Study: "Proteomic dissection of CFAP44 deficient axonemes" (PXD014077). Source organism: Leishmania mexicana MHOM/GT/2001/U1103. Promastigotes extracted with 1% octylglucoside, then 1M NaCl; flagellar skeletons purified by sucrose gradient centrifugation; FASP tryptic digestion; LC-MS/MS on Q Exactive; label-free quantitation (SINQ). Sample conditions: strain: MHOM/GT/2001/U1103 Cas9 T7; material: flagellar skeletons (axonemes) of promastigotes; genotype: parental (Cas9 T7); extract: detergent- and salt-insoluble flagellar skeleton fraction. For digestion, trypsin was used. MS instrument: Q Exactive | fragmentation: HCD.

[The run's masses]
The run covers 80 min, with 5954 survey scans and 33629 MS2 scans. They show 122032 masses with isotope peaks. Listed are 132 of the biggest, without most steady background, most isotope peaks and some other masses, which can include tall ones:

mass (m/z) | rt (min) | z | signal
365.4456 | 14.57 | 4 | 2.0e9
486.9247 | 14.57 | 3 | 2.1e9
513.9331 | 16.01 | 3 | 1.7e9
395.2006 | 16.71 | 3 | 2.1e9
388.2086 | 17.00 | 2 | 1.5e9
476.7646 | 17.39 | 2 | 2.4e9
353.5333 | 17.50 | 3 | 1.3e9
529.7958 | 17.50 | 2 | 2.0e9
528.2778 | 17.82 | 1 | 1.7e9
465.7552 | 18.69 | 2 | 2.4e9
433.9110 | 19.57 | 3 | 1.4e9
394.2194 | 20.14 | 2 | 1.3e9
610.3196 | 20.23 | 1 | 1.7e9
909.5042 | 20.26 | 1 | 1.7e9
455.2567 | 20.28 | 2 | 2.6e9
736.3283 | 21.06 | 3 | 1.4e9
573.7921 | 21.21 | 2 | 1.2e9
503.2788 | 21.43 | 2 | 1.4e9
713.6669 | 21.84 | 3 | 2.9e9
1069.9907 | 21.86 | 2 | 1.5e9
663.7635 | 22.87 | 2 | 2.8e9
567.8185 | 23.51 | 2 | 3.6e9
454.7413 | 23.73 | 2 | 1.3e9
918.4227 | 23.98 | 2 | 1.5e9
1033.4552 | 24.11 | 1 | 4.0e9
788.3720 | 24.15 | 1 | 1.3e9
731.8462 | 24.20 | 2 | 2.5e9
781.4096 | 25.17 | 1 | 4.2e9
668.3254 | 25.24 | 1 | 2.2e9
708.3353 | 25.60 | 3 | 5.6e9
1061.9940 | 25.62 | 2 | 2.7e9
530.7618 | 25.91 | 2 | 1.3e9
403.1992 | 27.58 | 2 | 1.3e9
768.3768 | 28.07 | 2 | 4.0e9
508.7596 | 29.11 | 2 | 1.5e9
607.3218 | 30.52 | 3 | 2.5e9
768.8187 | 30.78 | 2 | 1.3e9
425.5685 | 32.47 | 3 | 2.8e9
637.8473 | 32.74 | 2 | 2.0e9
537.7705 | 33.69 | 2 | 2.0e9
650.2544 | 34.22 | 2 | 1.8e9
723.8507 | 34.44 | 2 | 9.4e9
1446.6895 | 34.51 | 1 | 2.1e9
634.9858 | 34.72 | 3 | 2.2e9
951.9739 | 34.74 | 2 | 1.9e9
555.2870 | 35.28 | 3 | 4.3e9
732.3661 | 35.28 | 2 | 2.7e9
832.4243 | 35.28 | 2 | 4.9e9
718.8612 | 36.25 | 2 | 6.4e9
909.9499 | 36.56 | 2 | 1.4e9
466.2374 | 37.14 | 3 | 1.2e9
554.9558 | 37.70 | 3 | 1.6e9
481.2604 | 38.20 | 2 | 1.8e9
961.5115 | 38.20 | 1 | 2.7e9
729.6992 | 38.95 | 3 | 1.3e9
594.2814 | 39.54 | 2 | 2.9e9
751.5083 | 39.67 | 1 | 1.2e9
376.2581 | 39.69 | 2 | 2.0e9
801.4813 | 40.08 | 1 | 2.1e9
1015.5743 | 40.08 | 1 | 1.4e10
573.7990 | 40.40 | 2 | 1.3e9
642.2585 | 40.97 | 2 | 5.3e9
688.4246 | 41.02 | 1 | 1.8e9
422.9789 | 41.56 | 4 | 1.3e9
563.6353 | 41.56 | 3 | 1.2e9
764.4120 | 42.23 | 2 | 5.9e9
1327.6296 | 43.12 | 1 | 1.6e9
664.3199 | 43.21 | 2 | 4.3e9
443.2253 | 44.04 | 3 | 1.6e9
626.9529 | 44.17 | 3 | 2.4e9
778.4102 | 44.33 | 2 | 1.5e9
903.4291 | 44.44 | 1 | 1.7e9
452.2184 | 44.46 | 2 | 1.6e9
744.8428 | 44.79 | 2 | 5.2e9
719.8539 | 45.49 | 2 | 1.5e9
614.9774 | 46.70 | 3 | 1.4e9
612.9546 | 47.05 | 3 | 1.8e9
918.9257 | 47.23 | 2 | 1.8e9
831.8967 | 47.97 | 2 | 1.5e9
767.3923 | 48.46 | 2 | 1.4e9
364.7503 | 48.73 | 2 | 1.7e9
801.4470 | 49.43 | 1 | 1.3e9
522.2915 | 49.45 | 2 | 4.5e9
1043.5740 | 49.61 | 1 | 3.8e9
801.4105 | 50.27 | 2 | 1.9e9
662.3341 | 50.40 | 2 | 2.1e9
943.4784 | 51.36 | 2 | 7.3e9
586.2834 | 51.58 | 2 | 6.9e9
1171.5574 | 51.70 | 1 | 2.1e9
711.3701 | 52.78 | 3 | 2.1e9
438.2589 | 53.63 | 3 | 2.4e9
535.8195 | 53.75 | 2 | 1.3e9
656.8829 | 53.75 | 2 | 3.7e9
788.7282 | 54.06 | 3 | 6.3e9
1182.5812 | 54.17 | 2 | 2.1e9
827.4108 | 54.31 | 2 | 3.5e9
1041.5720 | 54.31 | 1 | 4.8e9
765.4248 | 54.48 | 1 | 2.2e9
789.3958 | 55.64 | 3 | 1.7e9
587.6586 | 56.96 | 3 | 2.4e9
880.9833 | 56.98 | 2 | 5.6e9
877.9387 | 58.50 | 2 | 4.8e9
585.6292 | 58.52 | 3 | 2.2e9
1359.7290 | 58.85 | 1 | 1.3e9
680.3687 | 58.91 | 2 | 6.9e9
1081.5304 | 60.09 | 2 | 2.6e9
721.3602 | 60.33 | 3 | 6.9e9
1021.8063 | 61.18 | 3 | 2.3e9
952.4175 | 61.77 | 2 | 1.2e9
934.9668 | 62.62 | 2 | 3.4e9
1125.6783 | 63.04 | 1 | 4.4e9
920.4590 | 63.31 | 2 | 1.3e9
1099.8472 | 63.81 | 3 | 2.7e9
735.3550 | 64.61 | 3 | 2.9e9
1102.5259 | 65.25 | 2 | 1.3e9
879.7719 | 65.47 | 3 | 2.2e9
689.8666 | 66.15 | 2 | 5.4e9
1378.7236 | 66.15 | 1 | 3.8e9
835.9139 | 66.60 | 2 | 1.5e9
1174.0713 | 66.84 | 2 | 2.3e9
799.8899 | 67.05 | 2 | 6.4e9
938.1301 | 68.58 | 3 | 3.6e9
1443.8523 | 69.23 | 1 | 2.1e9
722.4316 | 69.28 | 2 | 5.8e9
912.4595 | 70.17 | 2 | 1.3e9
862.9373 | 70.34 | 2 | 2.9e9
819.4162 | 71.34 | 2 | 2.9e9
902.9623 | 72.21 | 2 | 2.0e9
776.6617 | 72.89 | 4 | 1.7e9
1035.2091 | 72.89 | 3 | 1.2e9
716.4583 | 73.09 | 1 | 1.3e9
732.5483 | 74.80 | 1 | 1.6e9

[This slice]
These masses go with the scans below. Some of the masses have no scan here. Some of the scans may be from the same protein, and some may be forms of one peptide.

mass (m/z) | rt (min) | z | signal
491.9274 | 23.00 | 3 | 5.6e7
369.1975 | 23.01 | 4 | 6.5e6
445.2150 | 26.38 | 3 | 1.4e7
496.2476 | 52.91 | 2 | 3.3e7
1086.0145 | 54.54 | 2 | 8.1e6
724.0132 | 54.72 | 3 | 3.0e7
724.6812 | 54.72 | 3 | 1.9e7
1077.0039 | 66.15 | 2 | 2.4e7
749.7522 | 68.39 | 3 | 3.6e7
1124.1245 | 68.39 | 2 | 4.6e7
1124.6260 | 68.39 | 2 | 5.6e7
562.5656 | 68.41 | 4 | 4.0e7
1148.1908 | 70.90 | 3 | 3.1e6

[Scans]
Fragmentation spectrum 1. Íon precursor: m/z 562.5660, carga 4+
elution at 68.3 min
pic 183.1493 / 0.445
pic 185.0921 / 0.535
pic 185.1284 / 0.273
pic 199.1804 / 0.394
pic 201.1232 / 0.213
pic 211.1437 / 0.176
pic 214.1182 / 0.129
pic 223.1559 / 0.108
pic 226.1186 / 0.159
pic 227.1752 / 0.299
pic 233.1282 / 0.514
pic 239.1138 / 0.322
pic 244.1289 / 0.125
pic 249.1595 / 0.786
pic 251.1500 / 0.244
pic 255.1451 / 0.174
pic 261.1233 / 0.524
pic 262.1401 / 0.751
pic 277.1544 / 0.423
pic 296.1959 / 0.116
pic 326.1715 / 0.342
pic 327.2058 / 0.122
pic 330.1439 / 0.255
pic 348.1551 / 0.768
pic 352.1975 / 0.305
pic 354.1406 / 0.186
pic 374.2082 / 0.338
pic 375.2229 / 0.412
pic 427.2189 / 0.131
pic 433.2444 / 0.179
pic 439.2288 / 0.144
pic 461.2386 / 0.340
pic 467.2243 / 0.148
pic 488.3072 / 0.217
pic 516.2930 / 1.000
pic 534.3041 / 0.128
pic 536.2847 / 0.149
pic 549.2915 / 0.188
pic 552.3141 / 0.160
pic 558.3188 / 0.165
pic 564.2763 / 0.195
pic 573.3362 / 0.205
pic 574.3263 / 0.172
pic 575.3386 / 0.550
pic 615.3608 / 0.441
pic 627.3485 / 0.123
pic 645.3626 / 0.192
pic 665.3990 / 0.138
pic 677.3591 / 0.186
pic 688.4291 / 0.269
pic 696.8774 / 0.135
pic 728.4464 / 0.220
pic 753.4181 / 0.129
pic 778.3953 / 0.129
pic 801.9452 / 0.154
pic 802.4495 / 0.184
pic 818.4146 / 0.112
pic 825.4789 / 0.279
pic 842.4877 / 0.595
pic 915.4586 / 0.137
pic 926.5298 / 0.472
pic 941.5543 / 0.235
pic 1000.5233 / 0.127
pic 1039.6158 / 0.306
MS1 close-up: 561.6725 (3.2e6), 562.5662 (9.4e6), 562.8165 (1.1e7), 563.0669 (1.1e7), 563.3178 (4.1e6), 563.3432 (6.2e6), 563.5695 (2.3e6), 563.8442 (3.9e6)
Potential peptides:
1. SPYLLAPLDTHLTHLSLLDK | near certain
Protein: Paraflagellar rod protein (LMXM_07_0310, E9AL41)
Fragment matches:
b2	185.0921
y2-H2O	244.1289
y2	262.1401
int PLD	326.1715
b3-H2O	330.1439
b3	348.1551
int THL	352.1975
int DTH	354.1406
int PYL	374.2082
y3	375.2229
int PLDT	427.2189
a4	433.2444
int THLS	439.2288
b4	461.2386
int LDTH	467.2243
y4	488.3072
int PLDTH	564.2763
b5	574.3263
y5	575.3386
b6-H2O	627.3485
b6	645.3626
int PLDTHL	677.3591
y6	688.4291
y12²⁺	696.8774
y13²⁺	753.4181
y14²⁺	801.9452
y14²⁺ M+1	802.4495
y7	825.4789
y8	926.5298
y9	1039.6158

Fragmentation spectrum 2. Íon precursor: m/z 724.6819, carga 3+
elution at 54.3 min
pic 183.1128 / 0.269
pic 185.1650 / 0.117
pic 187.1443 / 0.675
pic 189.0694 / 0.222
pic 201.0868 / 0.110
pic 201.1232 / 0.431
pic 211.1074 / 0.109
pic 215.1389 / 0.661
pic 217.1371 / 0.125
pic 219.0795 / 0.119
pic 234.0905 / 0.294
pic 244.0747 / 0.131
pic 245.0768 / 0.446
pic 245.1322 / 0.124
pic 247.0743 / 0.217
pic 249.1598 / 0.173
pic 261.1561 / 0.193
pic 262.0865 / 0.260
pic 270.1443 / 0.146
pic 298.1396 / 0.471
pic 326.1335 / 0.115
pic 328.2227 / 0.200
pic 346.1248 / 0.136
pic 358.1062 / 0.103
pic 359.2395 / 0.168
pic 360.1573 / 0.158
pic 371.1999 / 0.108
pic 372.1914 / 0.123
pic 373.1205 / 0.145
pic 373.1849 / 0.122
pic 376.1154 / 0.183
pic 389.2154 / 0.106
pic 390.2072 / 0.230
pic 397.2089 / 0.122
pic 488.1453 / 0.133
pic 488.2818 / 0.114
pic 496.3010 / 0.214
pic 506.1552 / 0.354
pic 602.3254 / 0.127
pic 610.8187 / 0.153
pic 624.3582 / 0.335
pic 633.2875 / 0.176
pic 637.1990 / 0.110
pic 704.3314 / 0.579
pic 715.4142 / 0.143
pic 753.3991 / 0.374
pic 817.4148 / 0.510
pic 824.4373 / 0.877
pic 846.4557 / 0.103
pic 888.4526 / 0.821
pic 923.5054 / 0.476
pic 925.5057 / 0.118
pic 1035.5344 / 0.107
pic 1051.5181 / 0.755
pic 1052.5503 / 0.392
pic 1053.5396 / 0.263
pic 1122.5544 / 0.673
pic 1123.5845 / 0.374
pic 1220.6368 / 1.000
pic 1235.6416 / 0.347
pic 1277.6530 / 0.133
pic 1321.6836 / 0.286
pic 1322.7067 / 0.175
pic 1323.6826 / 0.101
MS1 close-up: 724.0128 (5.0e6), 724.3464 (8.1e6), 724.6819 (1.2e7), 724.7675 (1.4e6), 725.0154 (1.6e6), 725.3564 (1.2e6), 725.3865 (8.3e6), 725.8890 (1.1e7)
Potential peptides:
1. C[Carbamidomethyl]TEDMLVTPAEVAEQHALR as its M+2 isotope | near certain
Protein: Paraflagellar rod protein (LMXM_07_0310, E9AL41)
Fragment matches:
a2	234.0905
b2-H2O	244.0747
b2	262.0865
int TPA	270.1443
int PAE	298.1396
int TED	346.1248
int EDM-H2O	358.1062
y3	359.2395
int DML	360.1573
b3-H2O	373.1205
int EDM	376.1154
int PAEV	397.2089
b4-H2O	488.1453
y4	496.3010
b4	506.1552
y11²⁺	610.8187
y5	624.3582
b5	637.1990
y6	753.3991
y7	824.4373
y8	923.5054
y9	1052.5503
y10	1123.5845
y11	1220.6368
y12	1321.6836

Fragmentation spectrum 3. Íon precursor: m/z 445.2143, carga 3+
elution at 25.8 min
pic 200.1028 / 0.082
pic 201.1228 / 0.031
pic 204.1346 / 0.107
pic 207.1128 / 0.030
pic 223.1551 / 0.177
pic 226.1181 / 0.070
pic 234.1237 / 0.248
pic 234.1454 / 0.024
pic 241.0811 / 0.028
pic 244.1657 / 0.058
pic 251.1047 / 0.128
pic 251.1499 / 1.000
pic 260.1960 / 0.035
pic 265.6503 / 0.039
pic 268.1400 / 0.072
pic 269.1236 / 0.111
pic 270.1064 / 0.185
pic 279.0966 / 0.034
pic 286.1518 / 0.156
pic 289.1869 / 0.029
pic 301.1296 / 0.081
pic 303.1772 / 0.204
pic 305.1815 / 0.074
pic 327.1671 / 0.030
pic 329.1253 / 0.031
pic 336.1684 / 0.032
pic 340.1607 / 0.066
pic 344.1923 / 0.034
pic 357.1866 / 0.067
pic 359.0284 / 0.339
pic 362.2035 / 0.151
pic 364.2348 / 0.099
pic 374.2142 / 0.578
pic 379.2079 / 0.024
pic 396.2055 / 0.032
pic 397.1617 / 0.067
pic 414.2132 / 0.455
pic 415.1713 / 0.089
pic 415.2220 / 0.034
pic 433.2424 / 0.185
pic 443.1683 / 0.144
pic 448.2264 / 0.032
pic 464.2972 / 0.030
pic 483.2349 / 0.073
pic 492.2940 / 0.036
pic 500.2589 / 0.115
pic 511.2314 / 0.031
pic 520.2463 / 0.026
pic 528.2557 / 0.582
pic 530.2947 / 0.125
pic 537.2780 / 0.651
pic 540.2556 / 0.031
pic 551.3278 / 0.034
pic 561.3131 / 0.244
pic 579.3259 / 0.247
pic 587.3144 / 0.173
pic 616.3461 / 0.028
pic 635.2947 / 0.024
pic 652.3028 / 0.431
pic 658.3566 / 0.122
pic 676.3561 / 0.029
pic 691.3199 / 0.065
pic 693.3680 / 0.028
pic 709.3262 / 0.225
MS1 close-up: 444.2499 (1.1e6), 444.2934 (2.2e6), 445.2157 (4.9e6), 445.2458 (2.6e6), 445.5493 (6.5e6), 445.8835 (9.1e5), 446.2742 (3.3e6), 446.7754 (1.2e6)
Potential peptides:
1. LHYNPGDYAQR | near certain
Protein: Paraflagellar rod protein (LMXM_07_0310, E9AL41)
Fragment matches:
int AQ	200.1028
a2	223.1551
int DY-CO	251.1047
b2	251.1499
int NPG	269.1236
int PGD	270.1064
int DY	279.0966
y2-NH3	286.1518
int HY	301.1296
y2	303.1772
y3-NH3	357.1866
y3	374.2142
b3-H2O	396.2055
b3	414.2132
int HYN	415.1713
a4	500.2589
b4-NH3	511.2314
y4-NH3	520.2463
b4	528.2557
y4	537.2780
y5	652.3028
y6-H2O	691.3199
y6	709.3262
Likely co-fragmented peptide: LHLGASPAGPAGTGK, charge 3, m/z 445.25; its peaks: y2 204.1346, y3 305.1815, y4 362.2035, b3 364.2348, y5 433.2424, b5 492.2940, y6 530.2947, b6 579.3259, y7 587.3144

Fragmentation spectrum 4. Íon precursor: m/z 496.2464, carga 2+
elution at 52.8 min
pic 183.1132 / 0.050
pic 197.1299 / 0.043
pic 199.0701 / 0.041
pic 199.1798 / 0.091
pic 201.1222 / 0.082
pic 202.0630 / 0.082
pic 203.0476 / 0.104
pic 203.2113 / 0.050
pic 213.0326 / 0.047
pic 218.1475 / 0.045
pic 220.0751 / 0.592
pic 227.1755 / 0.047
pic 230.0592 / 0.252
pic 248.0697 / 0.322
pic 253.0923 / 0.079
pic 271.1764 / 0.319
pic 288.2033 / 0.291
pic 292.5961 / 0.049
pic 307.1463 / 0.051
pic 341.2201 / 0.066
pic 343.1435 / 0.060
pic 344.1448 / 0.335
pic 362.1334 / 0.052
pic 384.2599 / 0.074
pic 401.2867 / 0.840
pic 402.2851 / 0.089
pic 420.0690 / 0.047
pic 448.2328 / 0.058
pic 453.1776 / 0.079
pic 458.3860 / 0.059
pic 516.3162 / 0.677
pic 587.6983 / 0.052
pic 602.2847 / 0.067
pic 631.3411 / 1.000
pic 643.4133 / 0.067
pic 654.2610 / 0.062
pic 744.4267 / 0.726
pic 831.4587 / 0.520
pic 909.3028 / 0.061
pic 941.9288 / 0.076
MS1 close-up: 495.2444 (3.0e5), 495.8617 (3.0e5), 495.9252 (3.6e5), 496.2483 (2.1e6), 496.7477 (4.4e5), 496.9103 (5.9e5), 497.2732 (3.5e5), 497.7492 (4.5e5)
Potential peptides:
1. C[Carbamidomethyl]SLDDLLR | near certain
Protein: Paraflagellar rod protein (LMXM_07_0310, E9AL41)
Fragment matches:
int SL-H2O	183.1132
int LL-CO	199.1798
int SL	201.1222
a2	220.0751
int LL	227.1755
b2-H2O	230.0592
b2	248.0697
y2-NH3	271.1764
y2	288.2033
b3-H2O	343.1435
int LDD	344.1448
y3-NH3	384.2599
y3	401.2867
y4	516.3162
y5	631.3411
y6	744.4267
y7	831.4587

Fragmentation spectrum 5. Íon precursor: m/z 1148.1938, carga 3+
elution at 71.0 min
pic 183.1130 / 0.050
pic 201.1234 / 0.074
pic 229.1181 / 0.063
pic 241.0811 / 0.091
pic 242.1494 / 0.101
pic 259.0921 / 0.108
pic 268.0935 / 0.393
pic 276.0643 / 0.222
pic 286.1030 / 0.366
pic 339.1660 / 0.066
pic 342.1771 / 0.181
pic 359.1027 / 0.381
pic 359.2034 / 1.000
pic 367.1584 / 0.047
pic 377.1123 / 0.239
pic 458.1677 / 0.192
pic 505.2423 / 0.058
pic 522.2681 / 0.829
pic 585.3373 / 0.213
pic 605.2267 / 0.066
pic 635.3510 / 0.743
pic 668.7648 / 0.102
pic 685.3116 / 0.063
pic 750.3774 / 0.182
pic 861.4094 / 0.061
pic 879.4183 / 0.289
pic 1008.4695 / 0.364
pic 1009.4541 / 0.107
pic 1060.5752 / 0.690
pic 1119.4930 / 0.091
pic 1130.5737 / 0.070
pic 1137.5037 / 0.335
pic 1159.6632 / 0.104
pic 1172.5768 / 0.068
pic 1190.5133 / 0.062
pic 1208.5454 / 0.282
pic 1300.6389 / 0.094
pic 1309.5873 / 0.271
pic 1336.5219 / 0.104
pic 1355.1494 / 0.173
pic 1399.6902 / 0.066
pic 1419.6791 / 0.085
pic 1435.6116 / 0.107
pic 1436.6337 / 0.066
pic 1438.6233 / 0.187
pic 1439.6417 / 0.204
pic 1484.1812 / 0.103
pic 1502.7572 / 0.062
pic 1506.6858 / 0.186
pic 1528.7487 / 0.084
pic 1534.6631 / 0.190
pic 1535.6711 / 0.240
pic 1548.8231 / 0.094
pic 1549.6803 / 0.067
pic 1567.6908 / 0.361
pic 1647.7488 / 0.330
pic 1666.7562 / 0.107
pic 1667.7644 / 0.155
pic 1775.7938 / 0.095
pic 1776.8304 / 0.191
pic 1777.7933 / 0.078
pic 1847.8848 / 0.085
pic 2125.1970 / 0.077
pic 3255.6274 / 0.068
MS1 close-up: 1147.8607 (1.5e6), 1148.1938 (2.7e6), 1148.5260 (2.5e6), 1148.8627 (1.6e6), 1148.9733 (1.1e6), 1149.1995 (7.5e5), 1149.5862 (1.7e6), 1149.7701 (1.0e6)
Potential peptides:
1. DC[Carbamidomethyl]TVEESEETRVVLQ[Deamidated]VEETAEEEDIYPSR | toss-up
2. DC[Carbamidomethyl]TVEESEETRVVLQVEETAEEEDIYPSR as its M+1 isotope | long shot
The 1 Da shift has two readings: isotope or deamidation.
Protein: Paraflagellar rod protein (LMXM_07_0310, E9AL41)
Fragment matches (best match):
int TV-H2O	183.1130
int TV	201.1234
int VE	229.1181
int EE-H2O	241.0811
int EE	259.0921
b2	276.0643
y3-NH3	342.1771
b3-H2O	359.1027
y3	359.2034
b3	377.1123
b4-H2O	458.1677
y4-NH3	505.2423
y4	522.2681
b5	605.2267
y5	635.3510
b11²⁺	668.7648
y6	750.3774
y7-H2O	861.4094
y7	879.4183
y8	1008.4695
y9-H2O	1119.4930
y9	1137.5037
y10-H2O	1190.5133
y10	1208.5454
y11	1309.5873
b11	1336.5219
y23²⁺	1355.1494
y24²⁺	1419.6791
b12	1435.6116
y12	1438.6233
y25²⁺	1484.1812
b13	1534.6631
b13 M+1	1535.6711
y13-H2O	1549.6803
y13	1567.6908
b14	1647.7488
y14	1666.7562
y14 M+1	1667.7644
y15-H2O	1777.7933

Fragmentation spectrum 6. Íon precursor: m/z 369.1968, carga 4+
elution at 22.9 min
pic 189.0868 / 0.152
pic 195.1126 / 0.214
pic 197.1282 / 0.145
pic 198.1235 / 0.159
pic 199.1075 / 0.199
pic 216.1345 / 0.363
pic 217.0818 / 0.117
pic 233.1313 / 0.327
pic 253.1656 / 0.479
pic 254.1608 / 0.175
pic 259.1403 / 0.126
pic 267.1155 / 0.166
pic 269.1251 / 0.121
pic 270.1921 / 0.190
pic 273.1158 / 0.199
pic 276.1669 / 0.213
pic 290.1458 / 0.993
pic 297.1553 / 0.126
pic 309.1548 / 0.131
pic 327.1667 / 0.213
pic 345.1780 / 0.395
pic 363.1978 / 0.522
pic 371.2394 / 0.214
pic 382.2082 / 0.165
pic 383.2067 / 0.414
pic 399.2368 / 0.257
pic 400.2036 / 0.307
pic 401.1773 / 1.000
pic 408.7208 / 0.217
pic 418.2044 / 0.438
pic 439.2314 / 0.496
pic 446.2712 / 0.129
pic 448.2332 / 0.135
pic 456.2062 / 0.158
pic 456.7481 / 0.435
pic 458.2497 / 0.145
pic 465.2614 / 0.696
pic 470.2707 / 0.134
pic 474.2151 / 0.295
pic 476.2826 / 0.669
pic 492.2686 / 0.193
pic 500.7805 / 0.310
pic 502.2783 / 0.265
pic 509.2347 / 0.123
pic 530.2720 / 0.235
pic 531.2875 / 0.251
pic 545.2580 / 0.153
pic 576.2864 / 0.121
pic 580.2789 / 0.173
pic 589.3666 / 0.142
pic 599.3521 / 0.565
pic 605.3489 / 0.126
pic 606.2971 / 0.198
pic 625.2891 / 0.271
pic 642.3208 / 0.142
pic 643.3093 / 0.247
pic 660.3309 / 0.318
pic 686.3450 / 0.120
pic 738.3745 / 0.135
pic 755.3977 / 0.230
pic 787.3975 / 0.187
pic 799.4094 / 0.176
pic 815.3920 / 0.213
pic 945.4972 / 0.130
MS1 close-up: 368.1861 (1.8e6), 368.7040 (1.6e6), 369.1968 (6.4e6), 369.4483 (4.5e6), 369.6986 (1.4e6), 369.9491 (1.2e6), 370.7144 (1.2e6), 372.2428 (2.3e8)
Potential peptides:
1. KSEEALRELQDR | near certain
Protein: Paraflagellar rod protein (LMXM_07_0310, E9AL41)
Fragment matches:
int SE-CO	189.0868
b2-H2O	198.1235
b2-NH3	199.1075
b2	216.1345
int SE	217.0818
int LR	270.1921
y2-NH3	273.1158
y2	290.1458
b3-H2O	327.1667
b3	345.1780
int LRE	399.2368
y6-NH3²⁺	400.2036
y3-NH3	401.1773
y6²⁺	408.7208
y3	418.2044
b4-H2O	456.2062
y7-NH3²⁺	456.7481
y7²⁺	465.2614
int EALR	470.2707
b4	474.2151
y8-NH3²⁺	492.2686
y8²⁺	500.7805
y4	531.2875
b5	545.2580
y5-H2O	642.3208
y5-NH3	643.3093
y5	660.3309
y6-NH3	799.4094

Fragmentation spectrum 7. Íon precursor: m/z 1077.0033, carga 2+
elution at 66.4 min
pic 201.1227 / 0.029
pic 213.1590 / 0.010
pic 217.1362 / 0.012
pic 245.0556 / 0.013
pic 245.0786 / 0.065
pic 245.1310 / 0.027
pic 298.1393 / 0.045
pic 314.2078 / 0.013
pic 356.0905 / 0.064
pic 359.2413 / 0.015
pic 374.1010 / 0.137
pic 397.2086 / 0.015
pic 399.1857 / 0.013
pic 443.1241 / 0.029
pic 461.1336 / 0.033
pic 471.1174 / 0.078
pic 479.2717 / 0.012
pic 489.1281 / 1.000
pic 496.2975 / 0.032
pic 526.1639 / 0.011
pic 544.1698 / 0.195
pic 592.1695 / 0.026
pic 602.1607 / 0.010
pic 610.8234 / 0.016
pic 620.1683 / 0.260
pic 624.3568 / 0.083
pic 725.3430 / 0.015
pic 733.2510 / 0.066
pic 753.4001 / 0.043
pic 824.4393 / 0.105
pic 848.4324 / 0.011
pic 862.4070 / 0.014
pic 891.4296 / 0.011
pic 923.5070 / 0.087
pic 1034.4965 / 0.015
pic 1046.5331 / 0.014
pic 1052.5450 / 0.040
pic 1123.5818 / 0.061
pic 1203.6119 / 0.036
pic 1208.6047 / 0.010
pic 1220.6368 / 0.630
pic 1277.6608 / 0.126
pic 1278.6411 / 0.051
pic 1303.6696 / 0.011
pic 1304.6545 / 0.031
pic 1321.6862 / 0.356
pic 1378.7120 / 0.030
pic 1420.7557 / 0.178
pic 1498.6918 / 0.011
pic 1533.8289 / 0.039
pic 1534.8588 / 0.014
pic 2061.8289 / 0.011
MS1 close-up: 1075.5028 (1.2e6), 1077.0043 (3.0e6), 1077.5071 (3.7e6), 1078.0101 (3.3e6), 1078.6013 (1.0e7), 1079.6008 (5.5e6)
Potential peptides:
1. C[Pyro-carbamidomethyl]TEDMLVTPAEVAEQHALR | likely
Protein: Paraflagellar rod protein (LMXM_07_0310, E9AL41), if the peptide is right
Fragment matches:
int VT	201.1227
int LV	213.1590
int ML-CO	217.1362
b2	245.0556
int ED	245.0786
int ML	245.1310
int PAE	298.1393
int LVT	314.2078
b3-H2O	356.0905
y3	359.2413
b3	374.1010
int PAEV	397.2086
int TPAE	399.1857
a4	461.1336
b4-H2O	471.1174
y4-NH3	479.2717
b4	489.1281
y4	496.2975
a5	592.1695
b5-H2O	602.1607
y11²⁺	610.8234
b5	620.1683
y5	624.3568
b6	733.2510
y6	753.4001
y7	824.4393
y8	923.5070
y9	1052.5450
y10	1123.5818
y11-NH3	1203.6119
y11	1220.6368
y12-H2O	1303.6696
y12-NH3	1304.6545
y12	1321.6862
y13	1420.7557
y14	1533.8289

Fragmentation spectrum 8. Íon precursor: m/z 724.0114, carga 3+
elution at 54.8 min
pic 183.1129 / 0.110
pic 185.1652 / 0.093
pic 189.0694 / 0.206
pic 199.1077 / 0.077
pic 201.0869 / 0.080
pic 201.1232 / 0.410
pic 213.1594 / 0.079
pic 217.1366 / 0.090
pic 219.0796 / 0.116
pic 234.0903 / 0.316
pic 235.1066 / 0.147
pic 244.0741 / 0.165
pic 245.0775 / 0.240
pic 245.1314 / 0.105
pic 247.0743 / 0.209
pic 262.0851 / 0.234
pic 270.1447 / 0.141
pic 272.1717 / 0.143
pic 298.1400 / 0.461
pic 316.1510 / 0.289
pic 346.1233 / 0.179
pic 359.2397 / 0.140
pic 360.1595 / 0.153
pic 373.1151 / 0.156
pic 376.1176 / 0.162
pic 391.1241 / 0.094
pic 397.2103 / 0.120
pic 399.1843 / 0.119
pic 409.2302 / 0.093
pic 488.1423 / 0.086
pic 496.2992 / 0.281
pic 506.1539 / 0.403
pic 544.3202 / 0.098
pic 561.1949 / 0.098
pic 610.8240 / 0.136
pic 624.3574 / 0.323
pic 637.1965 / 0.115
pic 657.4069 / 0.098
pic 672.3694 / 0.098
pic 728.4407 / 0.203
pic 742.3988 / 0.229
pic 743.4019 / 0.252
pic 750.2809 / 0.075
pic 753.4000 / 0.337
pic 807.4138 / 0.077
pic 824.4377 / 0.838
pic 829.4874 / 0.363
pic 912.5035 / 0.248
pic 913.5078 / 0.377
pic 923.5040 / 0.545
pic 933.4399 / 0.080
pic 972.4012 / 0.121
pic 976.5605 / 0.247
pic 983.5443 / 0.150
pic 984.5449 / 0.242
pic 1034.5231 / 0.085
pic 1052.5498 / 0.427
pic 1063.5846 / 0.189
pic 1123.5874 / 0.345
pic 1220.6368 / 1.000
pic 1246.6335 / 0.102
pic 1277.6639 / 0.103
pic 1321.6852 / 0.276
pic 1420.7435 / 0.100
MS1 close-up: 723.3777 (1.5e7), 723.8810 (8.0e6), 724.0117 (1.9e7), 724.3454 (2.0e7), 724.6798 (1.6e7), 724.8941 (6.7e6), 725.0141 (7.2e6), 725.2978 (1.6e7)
Potential peptides:
1. C[Carbamidomethyl]TEDMLVTPAEVAEQHALR | near certain
Protein: Paraflagellar rod protein (LMXM_07_0310, E9AL41)
Fragment matches:
int VT-H2O	183.1129
int LV-CO	185.1652
int TP	199.1077
int AE	201.0869
int VT	201.1232
int LV	213.1594
int ML-CO	217.1366
int DM-CO	219.0796
a2	234.0903
b2-H2O	244.0741
int ED	245.0775
int ML	245.1314
int DM	247.0743
b2	262.0851
int TPA	270.1447
int PAE	298.1400
int TED	346.1233
y3	359.2397
int DML	360.1595
b3-H2O	373.1151
int EDM	376.1176
b3	391.1241
int PAEV	397.2103
int TPAE	399.1843
b4-H2O	488.1423
y4	496.2992
b4	506.1539
y11²⁺	610.8240
y5	624.3574
b5	637.1965
b6	750.2809
y6	753.4000
y7-NH3	807.4138
y7	824.4377
y8	923.5040
y9	1052.5498
y10	1123.5874
y11	1220.6368
y12	1321.6852
y13	1420.7435
Likely co-fragmented peptide: LGTNSFTALNVVGR, charge 2, m/z 724.90; its peaks: y5 544.3202, y6 657.4069, y7 728.4407, y8 829.4874, y9 976.5605, y10 1063.5846

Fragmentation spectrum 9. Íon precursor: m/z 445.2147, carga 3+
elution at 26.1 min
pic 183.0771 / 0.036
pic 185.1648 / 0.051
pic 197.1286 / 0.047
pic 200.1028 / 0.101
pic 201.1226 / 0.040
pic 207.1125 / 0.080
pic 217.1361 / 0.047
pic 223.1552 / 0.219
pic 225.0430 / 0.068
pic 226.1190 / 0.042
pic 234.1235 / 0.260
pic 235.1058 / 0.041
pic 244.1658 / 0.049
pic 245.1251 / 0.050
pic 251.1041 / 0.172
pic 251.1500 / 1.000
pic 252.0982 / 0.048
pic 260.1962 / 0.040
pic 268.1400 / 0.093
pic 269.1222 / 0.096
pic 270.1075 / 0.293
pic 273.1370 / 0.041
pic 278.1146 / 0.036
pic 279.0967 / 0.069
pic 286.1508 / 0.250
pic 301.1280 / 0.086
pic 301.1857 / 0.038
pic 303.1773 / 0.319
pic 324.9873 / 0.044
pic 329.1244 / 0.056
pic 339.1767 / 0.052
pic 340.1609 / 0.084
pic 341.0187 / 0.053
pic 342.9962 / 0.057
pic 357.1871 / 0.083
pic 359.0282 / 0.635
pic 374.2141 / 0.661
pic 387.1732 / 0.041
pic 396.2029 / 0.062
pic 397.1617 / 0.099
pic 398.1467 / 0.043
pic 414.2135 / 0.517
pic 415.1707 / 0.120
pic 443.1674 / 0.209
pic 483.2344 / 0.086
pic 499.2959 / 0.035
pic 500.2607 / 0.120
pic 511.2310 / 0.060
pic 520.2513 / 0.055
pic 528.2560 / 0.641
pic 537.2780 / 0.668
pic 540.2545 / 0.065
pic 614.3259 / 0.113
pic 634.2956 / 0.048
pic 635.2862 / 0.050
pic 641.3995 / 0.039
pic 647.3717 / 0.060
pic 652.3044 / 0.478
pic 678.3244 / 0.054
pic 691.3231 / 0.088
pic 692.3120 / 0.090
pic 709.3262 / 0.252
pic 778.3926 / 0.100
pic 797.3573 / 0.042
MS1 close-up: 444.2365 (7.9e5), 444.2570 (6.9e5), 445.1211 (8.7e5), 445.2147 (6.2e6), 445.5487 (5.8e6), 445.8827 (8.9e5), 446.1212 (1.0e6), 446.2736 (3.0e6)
Same precursor as scan 3 and at about the same time. Shared peaks include that scan's b2, b3, b4, y2, y3, y4, y5 and y6.
Potential peptides:
1. LHYNPGDYAQR | near certain
Protein: Paraflagellar rod protein (LMXM_07_0310, E9AL41)
Fragment matches:
int AQ	200.1028
int YA-CO	207.1125
a2	223.1552
int YA	235.1058
int DY-CO	251.1041
b2	251.1500
int NPG	269.1222
int PGD	270.1075
int HY-CO	273.1370
int YN	278.1146
int DY	279.0967
y2-NH3	286.1508
int HY	301.1280
y2	303.1773
y3-NH3	357.1871
y3	374.2141
b3-H2O	396.2029
b3	414.2135
int HYN	415.1707
a4	500.2607
b4-NH3	511.2310
y4-NH3	520.2513
b4	528.2560
y4	537.2780
y5-H2O	634.2956
y5	652.3044
y6	709.3262
b7	797.3573

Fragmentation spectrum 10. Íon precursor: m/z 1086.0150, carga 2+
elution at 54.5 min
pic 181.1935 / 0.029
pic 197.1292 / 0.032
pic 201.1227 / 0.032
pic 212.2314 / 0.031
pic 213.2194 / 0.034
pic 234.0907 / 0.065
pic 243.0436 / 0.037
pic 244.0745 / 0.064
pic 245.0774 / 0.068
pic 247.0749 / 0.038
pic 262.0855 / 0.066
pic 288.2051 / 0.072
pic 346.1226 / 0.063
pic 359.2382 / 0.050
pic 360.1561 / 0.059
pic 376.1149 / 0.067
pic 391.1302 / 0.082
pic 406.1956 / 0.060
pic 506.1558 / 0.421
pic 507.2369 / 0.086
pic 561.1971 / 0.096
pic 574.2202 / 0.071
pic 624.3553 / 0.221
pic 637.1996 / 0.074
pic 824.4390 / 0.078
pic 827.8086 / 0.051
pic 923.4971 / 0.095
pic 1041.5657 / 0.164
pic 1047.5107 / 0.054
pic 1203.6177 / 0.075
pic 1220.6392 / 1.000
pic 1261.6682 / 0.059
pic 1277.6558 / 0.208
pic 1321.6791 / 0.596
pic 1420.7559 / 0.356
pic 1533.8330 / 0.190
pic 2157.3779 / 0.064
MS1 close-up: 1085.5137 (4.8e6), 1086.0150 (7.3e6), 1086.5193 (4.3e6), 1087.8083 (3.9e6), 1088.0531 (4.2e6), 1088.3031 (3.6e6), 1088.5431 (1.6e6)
Potential peptides:
1. C[Carbamidomethyl]TEDMLVTPAEVAEQHALR as its M+1 isotope | near certain
Protein: Paraflagellar rod protein (LMXM_07_0310, E9AL41)
Fragment matches:
int VT	201.1227
a2	234.0907
b2-H2O	244.0745
int ED	245.0774
int DM	247.0749
b2	262.0855
y2	288.2051
int TED	346.1226
y3	359.2382
int DML	360.1561
int EDM	376.1149
b3	391.1302
b4	506.1558
y5	624.3553
b5	637.1996
y7	824.4390
y8	923.4971
y11-NH3	1203.6177
y11	1220.6392
y12	1321.6791
y13	1420.7559
y14	1533.8330

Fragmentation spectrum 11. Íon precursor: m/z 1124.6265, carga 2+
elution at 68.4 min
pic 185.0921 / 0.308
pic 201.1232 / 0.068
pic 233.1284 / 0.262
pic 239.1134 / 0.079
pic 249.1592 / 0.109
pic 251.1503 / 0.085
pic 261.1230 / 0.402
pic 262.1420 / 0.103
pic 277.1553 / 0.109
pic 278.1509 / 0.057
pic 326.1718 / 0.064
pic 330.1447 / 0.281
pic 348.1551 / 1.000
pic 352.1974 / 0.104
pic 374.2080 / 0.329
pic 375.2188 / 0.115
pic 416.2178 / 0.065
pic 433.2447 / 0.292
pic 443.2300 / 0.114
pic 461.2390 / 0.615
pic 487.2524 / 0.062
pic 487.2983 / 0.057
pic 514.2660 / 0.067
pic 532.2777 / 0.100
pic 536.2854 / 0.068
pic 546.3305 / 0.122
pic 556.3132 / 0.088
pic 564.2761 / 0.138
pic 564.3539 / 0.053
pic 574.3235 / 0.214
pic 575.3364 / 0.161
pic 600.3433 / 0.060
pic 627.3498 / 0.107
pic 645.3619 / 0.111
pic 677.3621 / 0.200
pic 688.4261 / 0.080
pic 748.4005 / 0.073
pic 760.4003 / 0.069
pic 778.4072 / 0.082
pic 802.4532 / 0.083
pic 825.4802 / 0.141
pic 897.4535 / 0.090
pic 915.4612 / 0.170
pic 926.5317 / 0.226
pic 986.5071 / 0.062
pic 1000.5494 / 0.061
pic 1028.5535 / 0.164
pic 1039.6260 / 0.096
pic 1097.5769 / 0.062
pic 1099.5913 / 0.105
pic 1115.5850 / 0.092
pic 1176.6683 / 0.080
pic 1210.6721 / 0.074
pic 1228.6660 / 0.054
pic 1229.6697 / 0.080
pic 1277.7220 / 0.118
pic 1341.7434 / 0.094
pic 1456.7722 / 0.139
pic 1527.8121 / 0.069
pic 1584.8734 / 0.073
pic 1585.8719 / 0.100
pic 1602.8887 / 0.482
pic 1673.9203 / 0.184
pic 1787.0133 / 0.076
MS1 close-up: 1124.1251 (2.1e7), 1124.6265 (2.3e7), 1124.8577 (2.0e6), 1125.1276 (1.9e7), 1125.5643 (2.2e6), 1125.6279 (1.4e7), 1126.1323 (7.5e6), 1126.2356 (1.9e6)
Potential peptides:
1. SPYLLAPLDTHLTHLSLLDK as its M+1 isotope | near certain
Protein: Paraflagellar rod protein (LMXM_07_0310, E9AL41)
Fragment matches:
b2	185.0921
int LS	201.1232
int PY-CO	233.1284
int TH	239.1134
int YL-CO	249.1592
int HL	251.1503
int PY	261.1230
y2	262.1420
int YL	277.1553
int PLD	326.1718
b3-H2O	330.1447
b3	348.1551
int THL	352.1974
int PYL	374.2080
y3	375.2188
a4	433.2447
b4-H2O	443.2300
b4	461.2390
a5	546.3305
b5-H2O	556.3132
int PLDTH	564.2761
b5	574.3235
y5	575.3364
b6-H2O	627.3498
b6	645.3619
int PLDTHL	677.3621
y6	688.4261
y7	825.4802
y8	926.5317
y9	1039.6260
y10	1176.6683
y11	1277.7220
y14-H2O	1584.8734
y14-NH3	1585.8719
y14	1602.8887
y15	1673.9203
y16	1787.0133

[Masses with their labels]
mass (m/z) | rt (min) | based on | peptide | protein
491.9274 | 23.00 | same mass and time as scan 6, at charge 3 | KSEEALRELQDR | Paraflagellar rod protein (E9AL41)
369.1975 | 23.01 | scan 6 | KSEEALRELQDR | Paraflagellar rod protein (E9AL41)
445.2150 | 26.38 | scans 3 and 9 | LHYNPGDYAQR | Paraflagellar rod protein (E9AL41)
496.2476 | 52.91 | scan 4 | C[Carbamidomethyl]SLDDLLR | Paraflagellar rod protein (E9AL41)
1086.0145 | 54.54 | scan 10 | C[Carbamidomethyl]TEDMLVTPAEVAEQHALR as its M+1 isotope | Paraflagellar rod protein (E9AL41)
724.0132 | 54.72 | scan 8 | C[Carbamidomethyl]TEDMLVTPAEVAEQHALR | Paraflagellar rod protein (E9AL41)
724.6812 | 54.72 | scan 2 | C[Carbamidomethyl]TEDMLVTPAEVAEQHALR as its M+2 isotope | Paraflagellar rod protein (E9AL41)
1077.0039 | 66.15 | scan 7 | C[Pyro-carbamidomethyl]TEDMLVTPAEVAEQHALR (uncertain) | Paraflagellar rod protein (E9AL41), if the peptide is right
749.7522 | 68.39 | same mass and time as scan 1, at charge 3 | SPYLLAPLDTHLTHLSLLDK | Paraflagellar rod protein (E9AL41)
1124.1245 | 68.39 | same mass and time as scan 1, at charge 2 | SPYLLAPLDTHLTHLSLLDK | Paraflagellar rod protein (E9AL41)
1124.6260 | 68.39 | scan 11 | SPYLLAPLDTHLTHLSLLDK as its M+1 isotope | Paraflagellar rod protein (E9AL41)
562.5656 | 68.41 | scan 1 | SPYLLAPLDTHLTHLSLLDK | Paraflagellar rod protein (E9AL41)
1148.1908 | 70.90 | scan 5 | DC[Carbamidomethyl]TVEESEETRVVLQ[Deamidated]VEETAEEEDIYPSR (uncertain) | Paraflagellar rod protein (E9AL41)

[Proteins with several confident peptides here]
- Scans 1, 2, 3, 4, 5, 6, 8, 9, 10 and 11: 6 peptides of Paraflagellar rod protein (LMXM_07_0310, E9AL41). These scans cover residues 171-189, 211-238, 270-298, 307-317 and 321-332 of its 808 residues. Scan 7 may belong here too.